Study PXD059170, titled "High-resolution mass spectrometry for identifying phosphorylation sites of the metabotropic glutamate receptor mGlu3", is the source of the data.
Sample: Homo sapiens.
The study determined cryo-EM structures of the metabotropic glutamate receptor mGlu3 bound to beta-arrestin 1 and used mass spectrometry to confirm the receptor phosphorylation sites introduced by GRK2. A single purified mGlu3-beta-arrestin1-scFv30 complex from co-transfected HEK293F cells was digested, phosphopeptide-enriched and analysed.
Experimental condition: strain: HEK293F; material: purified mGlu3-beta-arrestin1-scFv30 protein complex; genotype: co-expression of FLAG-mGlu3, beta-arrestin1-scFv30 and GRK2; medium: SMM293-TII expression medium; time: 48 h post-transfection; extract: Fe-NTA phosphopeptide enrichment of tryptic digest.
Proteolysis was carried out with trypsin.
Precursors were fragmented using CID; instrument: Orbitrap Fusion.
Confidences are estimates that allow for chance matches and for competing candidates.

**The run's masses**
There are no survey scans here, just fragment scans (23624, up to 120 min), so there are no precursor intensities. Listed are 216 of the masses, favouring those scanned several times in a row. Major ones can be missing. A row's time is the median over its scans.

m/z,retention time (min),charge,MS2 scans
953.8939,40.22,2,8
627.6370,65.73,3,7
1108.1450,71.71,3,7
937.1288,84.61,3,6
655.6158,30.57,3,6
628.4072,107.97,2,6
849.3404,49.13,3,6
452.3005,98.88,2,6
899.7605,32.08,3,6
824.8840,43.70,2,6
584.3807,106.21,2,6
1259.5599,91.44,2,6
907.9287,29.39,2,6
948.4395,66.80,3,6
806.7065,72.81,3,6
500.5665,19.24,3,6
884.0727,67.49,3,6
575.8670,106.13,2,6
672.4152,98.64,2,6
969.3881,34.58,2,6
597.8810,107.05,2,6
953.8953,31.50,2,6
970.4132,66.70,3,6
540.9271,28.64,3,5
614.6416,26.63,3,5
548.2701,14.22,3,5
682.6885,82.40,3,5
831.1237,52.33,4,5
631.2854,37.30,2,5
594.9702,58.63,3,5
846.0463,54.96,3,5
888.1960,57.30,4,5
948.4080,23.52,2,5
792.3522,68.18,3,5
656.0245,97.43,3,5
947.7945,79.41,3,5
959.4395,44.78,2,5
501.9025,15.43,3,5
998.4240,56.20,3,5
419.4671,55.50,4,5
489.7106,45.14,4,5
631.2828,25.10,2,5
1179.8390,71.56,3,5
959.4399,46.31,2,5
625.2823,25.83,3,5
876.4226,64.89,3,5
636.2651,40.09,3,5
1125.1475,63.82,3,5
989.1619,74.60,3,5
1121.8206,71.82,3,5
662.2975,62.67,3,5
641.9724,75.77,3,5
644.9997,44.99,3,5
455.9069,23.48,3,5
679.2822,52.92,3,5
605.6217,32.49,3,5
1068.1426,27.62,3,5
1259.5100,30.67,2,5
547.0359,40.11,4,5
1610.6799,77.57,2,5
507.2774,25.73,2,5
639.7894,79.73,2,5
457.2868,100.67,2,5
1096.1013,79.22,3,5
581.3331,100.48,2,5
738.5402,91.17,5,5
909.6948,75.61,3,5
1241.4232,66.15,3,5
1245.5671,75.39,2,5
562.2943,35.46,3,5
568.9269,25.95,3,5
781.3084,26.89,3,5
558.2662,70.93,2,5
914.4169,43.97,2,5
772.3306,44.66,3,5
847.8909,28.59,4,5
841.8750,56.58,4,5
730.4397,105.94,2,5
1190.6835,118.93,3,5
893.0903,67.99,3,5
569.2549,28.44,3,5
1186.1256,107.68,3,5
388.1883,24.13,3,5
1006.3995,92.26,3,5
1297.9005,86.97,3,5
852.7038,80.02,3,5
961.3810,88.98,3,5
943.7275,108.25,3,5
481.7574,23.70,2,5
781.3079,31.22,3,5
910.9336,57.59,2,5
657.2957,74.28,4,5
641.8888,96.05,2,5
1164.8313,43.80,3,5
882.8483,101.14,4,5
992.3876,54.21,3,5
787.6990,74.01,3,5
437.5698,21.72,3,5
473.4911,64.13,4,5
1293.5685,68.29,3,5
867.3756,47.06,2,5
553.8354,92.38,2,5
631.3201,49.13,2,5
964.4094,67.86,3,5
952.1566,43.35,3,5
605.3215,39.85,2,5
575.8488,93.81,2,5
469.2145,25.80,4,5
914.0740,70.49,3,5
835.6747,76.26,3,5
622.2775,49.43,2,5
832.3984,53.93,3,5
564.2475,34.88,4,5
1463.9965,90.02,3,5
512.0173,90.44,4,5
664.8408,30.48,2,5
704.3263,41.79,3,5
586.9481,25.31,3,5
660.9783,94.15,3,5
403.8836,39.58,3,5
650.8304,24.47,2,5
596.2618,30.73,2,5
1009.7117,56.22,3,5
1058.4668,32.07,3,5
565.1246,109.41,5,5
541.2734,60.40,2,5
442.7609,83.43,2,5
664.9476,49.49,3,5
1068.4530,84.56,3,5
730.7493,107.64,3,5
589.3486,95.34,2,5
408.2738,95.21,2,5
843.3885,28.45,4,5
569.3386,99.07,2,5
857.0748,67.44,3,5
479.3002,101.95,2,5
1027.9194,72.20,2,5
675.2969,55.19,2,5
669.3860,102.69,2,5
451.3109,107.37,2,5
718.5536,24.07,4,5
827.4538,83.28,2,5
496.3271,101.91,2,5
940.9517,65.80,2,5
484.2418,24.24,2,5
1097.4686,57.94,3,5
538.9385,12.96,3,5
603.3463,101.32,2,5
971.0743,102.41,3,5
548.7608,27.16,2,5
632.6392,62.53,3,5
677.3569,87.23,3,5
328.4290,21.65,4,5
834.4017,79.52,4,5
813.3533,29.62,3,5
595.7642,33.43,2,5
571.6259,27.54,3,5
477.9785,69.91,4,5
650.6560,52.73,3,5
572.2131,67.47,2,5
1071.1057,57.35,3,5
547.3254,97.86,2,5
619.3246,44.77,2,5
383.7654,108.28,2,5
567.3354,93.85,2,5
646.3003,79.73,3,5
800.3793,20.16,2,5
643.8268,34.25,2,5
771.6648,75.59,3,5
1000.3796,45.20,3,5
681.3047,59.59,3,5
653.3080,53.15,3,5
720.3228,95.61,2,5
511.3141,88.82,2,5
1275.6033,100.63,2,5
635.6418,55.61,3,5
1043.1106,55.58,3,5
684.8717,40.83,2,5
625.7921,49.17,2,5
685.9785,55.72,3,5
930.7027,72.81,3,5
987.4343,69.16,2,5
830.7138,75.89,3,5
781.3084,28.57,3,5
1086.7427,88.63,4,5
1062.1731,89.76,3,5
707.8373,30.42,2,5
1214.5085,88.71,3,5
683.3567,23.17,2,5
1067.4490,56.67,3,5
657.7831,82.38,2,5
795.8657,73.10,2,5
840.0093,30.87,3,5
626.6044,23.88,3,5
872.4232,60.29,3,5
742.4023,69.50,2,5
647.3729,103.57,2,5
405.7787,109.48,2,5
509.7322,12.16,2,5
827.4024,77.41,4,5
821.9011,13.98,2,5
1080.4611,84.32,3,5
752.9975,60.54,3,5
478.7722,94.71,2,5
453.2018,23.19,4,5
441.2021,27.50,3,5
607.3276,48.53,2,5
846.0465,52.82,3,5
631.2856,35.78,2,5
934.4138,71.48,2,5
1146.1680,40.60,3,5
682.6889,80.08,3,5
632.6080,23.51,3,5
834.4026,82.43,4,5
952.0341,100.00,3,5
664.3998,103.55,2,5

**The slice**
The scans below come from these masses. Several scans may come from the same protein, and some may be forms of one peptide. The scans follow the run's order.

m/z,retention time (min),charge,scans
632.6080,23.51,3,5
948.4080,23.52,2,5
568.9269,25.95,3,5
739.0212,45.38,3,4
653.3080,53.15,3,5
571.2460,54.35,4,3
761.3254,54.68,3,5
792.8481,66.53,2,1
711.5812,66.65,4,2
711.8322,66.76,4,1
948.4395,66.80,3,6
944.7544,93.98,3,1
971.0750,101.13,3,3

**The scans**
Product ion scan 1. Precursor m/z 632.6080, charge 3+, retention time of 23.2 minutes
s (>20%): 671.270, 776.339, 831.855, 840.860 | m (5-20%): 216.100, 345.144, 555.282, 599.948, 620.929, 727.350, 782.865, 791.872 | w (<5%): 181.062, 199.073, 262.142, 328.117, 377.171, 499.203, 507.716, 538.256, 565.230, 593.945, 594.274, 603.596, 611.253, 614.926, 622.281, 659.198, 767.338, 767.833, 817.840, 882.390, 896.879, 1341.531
Peak assignments:
262.142,y2 +DK
377.171,y3 +D
659.198,y5 +S(ph)D
507.716,y8++ +QKV
565.230,y9++ +D
1341.531,y11 +PD
671.270,y11++
776.339,y13++ +PI
840.860,y14++ +E
603.596,y15+++ +Q
216.100,b2 +SQ
345.144,b3 +E
555.282,b5 +PI
882.390,b8 +PDD
817.840,b14++
499.203,y8-NH3++
622.281,y11-H3PO4++
727.350,y13-H3PO4++
767.338,y13-H2O++
767.833,y13-NH3++
791.872,y14-H3PO4++
831.855,y14-H2O++
199.073,b2-NH3
328.117,b3-NH3
538.256,b5-NH3
599.948,prec-H3PO4+++
Peptide call: SQEPIPDDQKVS(ph)DDDK
Match confidence: confident, 99%
Lower-ranked matches: none close

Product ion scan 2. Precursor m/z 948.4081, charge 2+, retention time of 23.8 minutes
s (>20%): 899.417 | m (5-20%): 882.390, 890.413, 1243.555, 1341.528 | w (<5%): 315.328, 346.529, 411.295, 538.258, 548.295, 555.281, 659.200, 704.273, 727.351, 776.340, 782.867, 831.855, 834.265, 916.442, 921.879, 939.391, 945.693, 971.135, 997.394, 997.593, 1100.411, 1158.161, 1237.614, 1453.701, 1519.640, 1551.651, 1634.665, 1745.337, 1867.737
The same neutral mass as scan 1, in a different charge state. The peaks in common include scan 1's b5, b8, y5, y11 and y13++.
Peak assignments:
659.200,y5
1341.528,y11
776.340,y13++ +PI
555.281,b5
882.390,b8 +PDD
1237.614,b11 +QKV
1519.640,b13 +S(ph)D
1634.665,b14 +D
916.442,y8-H3PO4
997.394,y8-NH3
1243.555,y11-H3PO4
1453.701,y13-H3PO4
727.351,y13-H3PO4++
831.855,y14-H2O++
538.258,b5-NH3
899.417,prec-H3PO4++
939.391,prec-H2O++
Peptide call: SQEPIPDDQKVS(ph)DDDK
Match confidence: fairly confident, 90%
Lower-ranked matches: none close

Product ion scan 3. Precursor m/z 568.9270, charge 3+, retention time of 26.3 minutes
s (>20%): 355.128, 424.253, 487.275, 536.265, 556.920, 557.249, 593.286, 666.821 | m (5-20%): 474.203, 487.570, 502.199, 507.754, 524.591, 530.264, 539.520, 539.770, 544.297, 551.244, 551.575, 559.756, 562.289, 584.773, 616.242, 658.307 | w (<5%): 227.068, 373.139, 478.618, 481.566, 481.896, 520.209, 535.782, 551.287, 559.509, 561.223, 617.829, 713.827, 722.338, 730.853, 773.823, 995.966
Peak assignments:
424.253,y7++
507.754,y8++ +S(ph)
536.265,y9++ +G
593.286,y10++ +N
666.821,y11++ +F
730.853,y12++ +Q
487.570,y12+++
373.139,b3 +EDQ
520.209,b4 +F
487.275,y9-H3PO4++
544.297,y10-H3PO4++
584.773,y10-NH3++
617.829,y11-H3PO4++
658.307,y11-NH3++
722.338,y12-NH3++
227.068,b2-H2O
355.128,b3-H2O
502.199,b4-H2O
616.242,b5-H2O
Peptide call: EDQFNGS(ph)PPRPQPR
Match confidence: fairly confident, 90%
Lower-ranked matches: none close

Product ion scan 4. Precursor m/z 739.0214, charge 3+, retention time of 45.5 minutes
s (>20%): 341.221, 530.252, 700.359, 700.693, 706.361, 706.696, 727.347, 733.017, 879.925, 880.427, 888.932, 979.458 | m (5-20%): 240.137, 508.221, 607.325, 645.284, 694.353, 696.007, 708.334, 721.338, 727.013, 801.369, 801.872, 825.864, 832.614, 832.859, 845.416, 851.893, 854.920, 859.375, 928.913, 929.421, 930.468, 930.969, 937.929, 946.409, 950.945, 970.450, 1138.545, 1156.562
Peak assignments:
341.221,y3 +PPK
508.221,y4 +S(ph)
645.284,y5 +H
859.375,y7 +DV
946.409,y8 +S
530.252,y9++ +L
708.334,y13++
801.369,y15++ +GE
851.893,y16++ +T
950.945,y18++ +PT
979.458,y19++ +G
696.007,y20+++ +K
1156.562,b12
937.929,b18++
930.468,y19-H3PO4++
970.450,y19-H2O++
240.137,b2-H2O
1138.545,b12-H2O
727.347,b15-H2O++
845.416,b17-H2O++
888.932,b18-H3PO4++
928.913,b18-H2O++
706.361,prec-H3PO4+++
733.017,prec-H2O+++
706.696,prec-H3PO4+++ 13C
801.872,y15++ 13C
929.421,b18-H2O++ 13C
930.969,y19-H3PO4++ 13C
Peptide call: EKGPTTGEGALDLSDVHS(ph)PPK
Match confidence: confident, 98%
Lower-ranked matches: none close

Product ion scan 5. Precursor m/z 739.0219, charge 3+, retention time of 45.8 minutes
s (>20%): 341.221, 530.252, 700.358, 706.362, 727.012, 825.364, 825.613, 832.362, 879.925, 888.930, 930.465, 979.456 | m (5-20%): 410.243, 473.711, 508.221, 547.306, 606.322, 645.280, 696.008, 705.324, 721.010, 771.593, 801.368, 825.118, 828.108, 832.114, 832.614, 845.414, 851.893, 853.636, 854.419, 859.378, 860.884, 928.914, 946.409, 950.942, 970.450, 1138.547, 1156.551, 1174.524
The same precursor as scan 4 and at about the same time. Shared peaks include scan 4's y7, y8, y9++, y15++, y16++, y18++, y19++ and y20+++.
Peak assignments:
341.221,y3 +PPK
508.221,y4 +S(ph)
645.280,y5 +H
859.378,y7 +DV
946.409,y8 +S
473.711,y8++
530.252,y9++ +L
1174.524,y10 +D
801.368,y15++
851.893,y16++ +T
950.942,y18++ +PT
979.456,y19++ +G
696.008,y20+++ +K
1156.551,b12
854.419,b17++
410.243,y4-H3PO4
547.306,y5-H3PO4
930.465,y19-H3PO4++
970.450,y19-H2O++
1138.547,b12-H2O
845.414,b17-H2O++
888.930,b18-H3PO4++
928.914,b18-H2O++
706.362,prec-H3PO4+++
Peptide call: EKGPTTGEGALDLSDVHS(ph)PPK
Match confidence: confident, 99%
Lower-ranked matches: none close

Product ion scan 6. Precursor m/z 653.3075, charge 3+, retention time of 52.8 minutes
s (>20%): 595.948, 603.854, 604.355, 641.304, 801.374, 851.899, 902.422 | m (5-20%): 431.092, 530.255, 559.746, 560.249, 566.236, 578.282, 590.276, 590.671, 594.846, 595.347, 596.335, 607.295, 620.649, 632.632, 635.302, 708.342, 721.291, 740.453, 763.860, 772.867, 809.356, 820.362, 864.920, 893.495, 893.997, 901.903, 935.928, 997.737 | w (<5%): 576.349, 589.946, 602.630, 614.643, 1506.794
Relative to scan 4, this peptide measures about 257.14 Da lighter. Shared peaks include scan 4's y9++, y13++, y15++ and y16++. Moved by the same mass, divided by the ion's charge: scan 4's b18++ to 809.356 (b16++ here).
Peak assignments:
530.255,y9++
708.342,y13++
772.867,y14++ +E
801.374,y15++ +G
851.899,y16++ +T
902.422,y17++ +T
809.356,b16++
635.302,y11-H2O++
763.860,y14-H2O++
620.649,prec-H3PO4+++
Peptide call: GPTTGEGALDLSDVHS(ph)PPK
Match confidence: fairly confident, 85%
Lower-ranked matches: GPTTGEGALDLS(ph)DVHSPPK (doubtful, 5%)
The fragments leave the site open.

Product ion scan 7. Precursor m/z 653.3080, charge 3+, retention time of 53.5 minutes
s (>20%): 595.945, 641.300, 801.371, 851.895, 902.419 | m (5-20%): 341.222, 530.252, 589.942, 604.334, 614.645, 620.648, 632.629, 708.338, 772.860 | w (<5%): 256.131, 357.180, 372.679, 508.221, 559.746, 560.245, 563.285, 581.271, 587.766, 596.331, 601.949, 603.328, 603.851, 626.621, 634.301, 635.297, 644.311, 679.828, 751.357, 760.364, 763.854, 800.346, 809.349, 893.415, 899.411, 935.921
Same precursor as scan 6. Recurring here: scan 6's b16++, y9++, y13++, y14++, y15++, y16++ and y17++.
Peak assignments:
341.222,y3 +PPK
508.221,y4 +S(ph)
372.679,y6++ +VH
530.252,y9++ +LSD
587.766,y10++ +D
644.311,y11++ +L
679.828,y12++ +A
708.338,y13++ +G
772.860,y14++ +E
801.371,y15++ +G
851.895,y16++ +T
902.419,y17++ +T
601.949,y17+++
634.301,y18+++ +P
256.131,b3 +GPT
357.180,b4 +T
899.411,b10
809.349,b16++
635.297,y11-H2O++
763.854,y14-H2O++
893.415,y17-H2O++
760.364,b16-H3PO4++
800.346,b16-H2O++
620.648,prec-H3PO4+++
Peptide call: GPTTGEGALDLSDVHS(ph)PPK
Match confidence: confident, 99%
Lower-ranked matches: none close

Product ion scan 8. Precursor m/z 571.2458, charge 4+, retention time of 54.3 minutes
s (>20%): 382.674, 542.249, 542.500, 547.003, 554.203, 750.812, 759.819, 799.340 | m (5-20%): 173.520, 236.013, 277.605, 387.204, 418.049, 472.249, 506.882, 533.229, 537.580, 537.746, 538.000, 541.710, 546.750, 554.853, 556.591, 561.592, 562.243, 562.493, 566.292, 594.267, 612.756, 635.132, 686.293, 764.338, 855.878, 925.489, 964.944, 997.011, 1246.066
Peak assignments:
387.204,y3 +PDR
554.203,y4 +S(ph)
277.605,y4++
764.338,y6 +PI
382.674,y6++
759.819,b12++
506.882,b12+++
612.756,b10-H2O++
686.293,b11-H2O++
750.812,b12-H2O++
799.340,b13-H2O++
855.878,b14-H2O++
546.750,prec-H3PO4++++
547.003,prec-H3PO4++++ 13C
Peptide call: EEDAPHREDYFEPIS(ph)PDR
Match confidence: tentative, 60%
Lower-ranked matches: something unlisted (tentative, 40%)

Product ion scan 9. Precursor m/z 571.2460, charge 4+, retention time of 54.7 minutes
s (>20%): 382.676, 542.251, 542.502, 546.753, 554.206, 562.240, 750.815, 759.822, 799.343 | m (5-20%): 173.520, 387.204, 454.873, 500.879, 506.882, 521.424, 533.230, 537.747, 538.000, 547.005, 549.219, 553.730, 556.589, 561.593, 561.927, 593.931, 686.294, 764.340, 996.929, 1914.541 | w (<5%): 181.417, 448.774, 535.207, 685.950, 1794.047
Peak assignments:
387.204,y3 +PDR
554.206,y4 +S(ph)
764.340,y6 +PI
382.676,y6++
759.822,b12++
506.882,b12+++
996.929,b16++
686.294,b11-H2O++
750.815,b12-H2O++
799.343,b13-H2O++
546.753,prec-H3PO4++++
547.005,prec-H3PO4++++ 13C
Peptide call: EEDAPHREDYFEPIS(ph)PDR
Match confidence: tentative, 60%
Lower-ranked matches: something unlisted (tentative, 40%)

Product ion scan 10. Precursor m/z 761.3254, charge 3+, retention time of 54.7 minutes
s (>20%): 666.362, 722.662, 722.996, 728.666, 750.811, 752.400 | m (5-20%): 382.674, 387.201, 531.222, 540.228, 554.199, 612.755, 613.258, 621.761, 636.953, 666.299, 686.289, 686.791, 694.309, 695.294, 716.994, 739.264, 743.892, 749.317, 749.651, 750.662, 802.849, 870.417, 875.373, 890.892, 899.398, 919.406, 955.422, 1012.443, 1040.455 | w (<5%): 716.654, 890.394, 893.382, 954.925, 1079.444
Peak assignments:
387.201,y3 +PDR
554.199,y4 +S(ph)
382.674,y6++ +PI
893.382,y7 +E
1040.455,y8 +F
919.406,y14++
954.925,y15++ +A
636.953,y15+++
1012.443,y16++ +D
1079.444,b9
540.228,b9++
621.761,b10++ +Y
695.294,b11++ +F
666.362,y6-H3PO4
875.373,y7-H2O
870.417,y14-H3PO4++
531.222,b9-H2O++
612.755,b10-H2O++
686.289,b11-H2O++
750.811,b12-H2O++
899.398,b15-H3PO4++
728.666,prec-H3PO4+++
613.258,b10-H2O++ 13C
686.791,b11-H2O++ 13C
955.422,y15++ 13C
Peptide call: EEDAPHREDYFEPIS(ph)PDR
Match confidence: confident, 99%
Lower-ranked matches: none close

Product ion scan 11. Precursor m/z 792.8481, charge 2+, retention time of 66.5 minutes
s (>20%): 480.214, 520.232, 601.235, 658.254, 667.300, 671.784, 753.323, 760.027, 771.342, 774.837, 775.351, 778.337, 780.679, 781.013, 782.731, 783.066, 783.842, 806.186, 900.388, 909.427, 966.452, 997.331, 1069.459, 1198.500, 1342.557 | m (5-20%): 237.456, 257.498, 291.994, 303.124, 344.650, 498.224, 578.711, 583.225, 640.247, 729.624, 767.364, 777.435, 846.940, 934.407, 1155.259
Peak assignments:
520.232,y4
667.300,y5 +F
909.427,y7 +IE
966.452,y8 +G
1069.459,y9 +C
1198.500,y10 +E
1342.557,y12 +GS
671.784,y12++
778.337,y6-H2O
498.224,b5-H2O
601.235,b6-H2O
658.254,b7-H2O
771.342,b8-H2O
900.388,b9-H2O
783.842,prec-H2O++
Peptide call: ELGSECGIEFDEEK
Match confidence: confident, 99%
Lower-ranked matches: none close

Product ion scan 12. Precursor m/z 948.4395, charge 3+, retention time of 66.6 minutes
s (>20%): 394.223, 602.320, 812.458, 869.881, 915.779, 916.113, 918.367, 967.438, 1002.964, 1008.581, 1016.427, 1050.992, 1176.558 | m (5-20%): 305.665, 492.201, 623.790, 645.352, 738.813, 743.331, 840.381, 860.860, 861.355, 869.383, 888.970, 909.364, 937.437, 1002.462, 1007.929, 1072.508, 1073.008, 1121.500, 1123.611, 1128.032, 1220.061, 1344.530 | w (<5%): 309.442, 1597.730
Peak assignments:
602.320,y6
812.458,y8 +PL
1008.581,y10 +PV
1123.611,y11 +D
1597.730,y15
1002.462,y19++
1050.992,y20++ +P
1128.032,y22++ +PG
1176.558,y23++ +P
492.201,b4
743.331,b7 +PPG
840.381,b8 +P
937.437,b9 +P
623.790,b12++ +PPD
738.813,b14++ +DD
860.860,b16++ +ED
918.367,b17++ +D
1016.427,b19++ +PV
1121.500,b21++ +PL
394.223,b4-H3PO4
645.352,b7-H3PO4
869.383,b17-H3PO4++
909.364,b17-H2O++
967.438,b19-H3PO4++
1072.508,b21-H3PO4++
915.779,prec-H3PO4+++
861.355,b16++ 13C
869.881,b17-H3PO4++ 13C
916.113,prec-H3PO4+++ 13C
1002.964,y19++ 13C
1073.008,b21-H3PO4++ 13C
Peptide call: GPRT(ph)PPGPPPPDDDEDDPVPLPVSGDK
Match confidence: fairly confident, 90%
Lower-ranked matches: none close

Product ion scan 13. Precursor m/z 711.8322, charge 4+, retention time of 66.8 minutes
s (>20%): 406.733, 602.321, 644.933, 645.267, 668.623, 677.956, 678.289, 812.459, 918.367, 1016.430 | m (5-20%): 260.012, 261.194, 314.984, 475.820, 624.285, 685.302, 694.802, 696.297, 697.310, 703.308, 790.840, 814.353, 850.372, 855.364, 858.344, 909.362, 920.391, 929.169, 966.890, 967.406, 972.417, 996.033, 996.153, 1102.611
Peak assignments:
602.321,y6
812.459,y8 +PL
406.733,y8++
918.367,b17++
966.890,b18++ +P
1016.430,b19++ +V
909.362,b17-H2O++
Peptide call: GPRT(ph)PPGPPPPDDDEDDPVPLPVSGDK with an M+1 precursor
Match confidence: tentative, 60%
Lower-ranked matches: something unlisted (tentative, 40%)

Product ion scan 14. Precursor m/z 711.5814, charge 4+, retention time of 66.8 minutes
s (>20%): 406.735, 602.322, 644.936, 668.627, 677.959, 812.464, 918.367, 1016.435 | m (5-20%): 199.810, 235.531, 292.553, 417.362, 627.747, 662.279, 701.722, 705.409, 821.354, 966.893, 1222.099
Same neutral mass as scan 12, at another charge and at about the same time. The peaks in common include scan 12's b17++, b19++, y6 and y8.
Peak assignments:
602.322,y6
812.464,y8 +PL
406.735,y8++
918.367,b17++
966.893,b18++ +P
1016.435,b19++ +V
Peptide call: GPRT(ph)PPGPPPPDDDEDDPVPLPVSGDK
Match confidence: tentative, 60%
Lower-ranked matches: something unlisted (tentative, 40%)

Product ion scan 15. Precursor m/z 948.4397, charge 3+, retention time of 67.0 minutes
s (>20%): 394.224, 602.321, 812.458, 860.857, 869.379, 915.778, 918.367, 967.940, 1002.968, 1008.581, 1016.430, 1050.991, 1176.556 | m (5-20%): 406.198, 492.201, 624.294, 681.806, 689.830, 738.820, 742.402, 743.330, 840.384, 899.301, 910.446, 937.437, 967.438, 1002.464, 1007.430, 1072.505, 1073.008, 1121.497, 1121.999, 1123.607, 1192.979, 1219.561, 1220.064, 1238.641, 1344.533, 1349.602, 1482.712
The same precursor as scan 12 and at about the same time. Shared peaks include that scan's b21++, y6, y8, y10, y11, y19++, y20++ and y23++.
Peak assignments:
406.198,y4
602.321,y6 +PV
812.458,y8 +PL
1008.581,y10 +PV
1123.607,y11 +D
1238.641,y12 +D
1482.712,y14 +DE
1002.464,y19++
1050.991,y20++ +P
1176.556,y23++ +PPG
492.201,b4
743.330,b7 +PPG
840.384,b8 +P
937.437,b9 +P
738.820,b14++
860.857,b16++ +ED
918.367,b17++ +D
1016.430,b19++ +PV
1121.497,b21++ +PL
1219.561,b23++ +PV
394.224,b4-H3PO4
742.402,b8-H3PO4
689.830,b14-H3PO4++
869.379,b17-H3PO4++
967.438,b19-H3PO4++
1007.430,b19-H2O++
1072.505,b21-H3PO4++
915.778,prec-H3PO4+++
967.940,b19-H3PO4++ 13C
1002.968,y19++ 13C
1073.008,b21-H3PO4++ 13C
1121.999,b21++ 13C
1220.064,b23++ 13C
Peptide call: GPRT(ph)PPGPPPPDDDEDDPVPLPVSGDK
Match confidence: fairly confident, 90%
Lower-ranked matches: none close

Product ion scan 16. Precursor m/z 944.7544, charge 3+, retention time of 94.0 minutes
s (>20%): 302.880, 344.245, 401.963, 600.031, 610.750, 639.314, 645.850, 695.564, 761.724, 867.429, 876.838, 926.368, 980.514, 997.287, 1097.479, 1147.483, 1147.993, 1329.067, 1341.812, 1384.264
Peak assignments:
639.314,y5
867.429,y7 +DL
980.514,y8 +L
Peptide call: NPPPQDYESDDDSYEVLDLTEYAR with an M+1 precursor
Match confidence: tentative, 60%
Lower-ranked matches: something unlisted (tentative, 40%)

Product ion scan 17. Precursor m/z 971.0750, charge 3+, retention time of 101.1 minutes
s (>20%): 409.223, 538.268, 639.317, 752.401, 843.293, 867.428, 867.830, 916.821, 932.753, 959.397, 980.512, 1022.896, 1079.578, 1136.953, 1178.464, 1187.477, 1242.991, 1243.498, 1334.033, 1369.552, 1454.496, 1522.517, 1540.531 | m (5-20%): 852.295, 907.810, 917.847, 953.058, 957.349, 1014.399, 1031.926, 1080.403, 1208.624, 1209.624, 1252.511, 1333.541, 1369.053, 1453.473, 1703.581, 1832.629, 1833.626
Peak assignments:
409.223,y3 +YAR
538.268,y4 +E
639.317,y5 +T
752.401,y6 +L
867.428,y7 +D
980.512,y8 +L
1079.578,y9 +V
1208.624,y10 +E
1453.473,b12
1540.531,b13 +S
1703.581,b14 +Y
1832.629,b15 +E
1522.517,b13-H2O
1209.624,y10 13C
1833.626,b15 13C
Peptide call: NPPPQDYES(ph)DDDSYEVLDLTEYAR
Match confidence: doubtful, 30%
Lower-ranked matches: NPPPQDY(ph)ESDDDSYEVLDLTEYAR (doubtful, 25%); NPPPQDYESDDDS(ph)YEVLDLTEYAR (doubtful, 25%); NPPPQDYESDDDSY(ph)EVLDLTEYAR (doubtful, 5%)
The fragments leave the site open.

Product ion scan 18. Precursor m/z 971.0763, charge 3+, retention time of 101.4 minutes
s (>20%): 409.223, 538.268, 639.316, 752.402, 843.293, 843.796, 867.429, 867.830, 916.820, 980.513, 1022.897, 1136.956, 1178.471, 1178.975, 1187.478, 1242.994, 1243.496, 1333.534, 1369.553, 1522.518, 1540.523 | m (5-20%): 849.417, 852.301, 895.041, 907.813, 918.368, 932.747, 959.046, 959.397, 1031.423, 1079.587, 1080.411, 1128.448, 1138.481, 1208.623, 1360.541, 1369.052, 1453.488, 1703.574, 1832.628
Peak assignments:
409.223,y3 +YAR
538.268,y4 +E
639.316,y5 +T
752.402,y6 +L
867.429,y7 +D
980.513,y8 +L
1079.587,y9 +V
1208.623,y10 +E
1453.488,b12
1540.523,b13 +S
1703.574,b14 +Y
1832.628,b15 +E
849.417,y7-H2O
1522.518,b13-H2O
Peptide call: NPPPQDYES(ph)DDDSYEVLDLTEYAR
Match confidence: doubtful, 35%
Lower-ranked matches: NPPPQDY(ph)ESDDDSYEVLDLTEYAR (doubtful, 30%); NPPPQDYESDDDS(ph)YEVLDLTEYAR (doubtful, 20%)
The fragments leave the site open.

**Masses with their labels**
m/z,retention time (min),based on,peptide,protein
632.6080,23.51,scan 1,SQEPIPDDQKVS(ph)DDDK,MTDH
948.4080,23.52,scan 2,SQEPIPDDQKVS(ph)DDDK,MTDH
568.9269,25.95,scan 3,EDQFNGS(ph)PPRPQPR,VIRMA
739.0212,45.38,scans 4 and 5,EKGPTTGEGALDLSDVHS(ph)PPK,CEP43
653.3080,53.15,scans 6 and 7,GPTTGEGALDLSDVHS(ph)PPK,CEP43
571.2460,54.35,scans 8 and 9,EEDAPHREDYFEPIS(ph)PDR (uncertain),"VIRMA, if the peptide is right"
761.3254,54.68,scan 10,EEDAPHREDYFEPIS(ph)PDR,VIRMA
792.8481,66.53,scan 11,ELGSECGIEFDEEK,DDOST
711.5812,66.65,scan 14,GPRT(ph)PPGPPPPDDDEDDPVPLPVSGDK (uncertain),"VIRMA, if the peptide is right"
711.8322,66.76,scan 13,GPRT(ph)PPGPPPPDDDEDDPVPLPVSGDK with an M+1 precursor (uncertain),"VIRMA, if the peptide is right"
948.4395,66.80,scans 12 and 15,GPRT(ph)PPGPPPPDDDEDDPVPLPVSGDK,VIRMA
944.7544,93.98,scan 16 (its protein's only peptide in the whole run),NPPPQDYESDDDSYEVLDLTEYAR with an M+1 precursor (uncertain),"FUNDC1, if the peptide is right (rests on one peptide)"
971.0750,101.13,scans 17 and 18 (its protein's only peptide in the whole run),NPPPQDYES(ph)DDDSYEVLDLTEYAR (site uncertain),FUNDC1 (rests on one peptide)

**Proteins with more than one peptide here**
- Scans 3, 10, 12 and 15: 3 peptides of Protein virilizer homolog (VIRMA, Q69YN4). These scans cover residues 167-225 of its 1812 residues. Scans 8, 9, 13 and 14 may belong here too.
- Scans 4, 5, 6 and 7: 2 peptides of Centrosomal protein 43 (CEP43, O95684). These scans cover residues 139-159 of its 399 residues.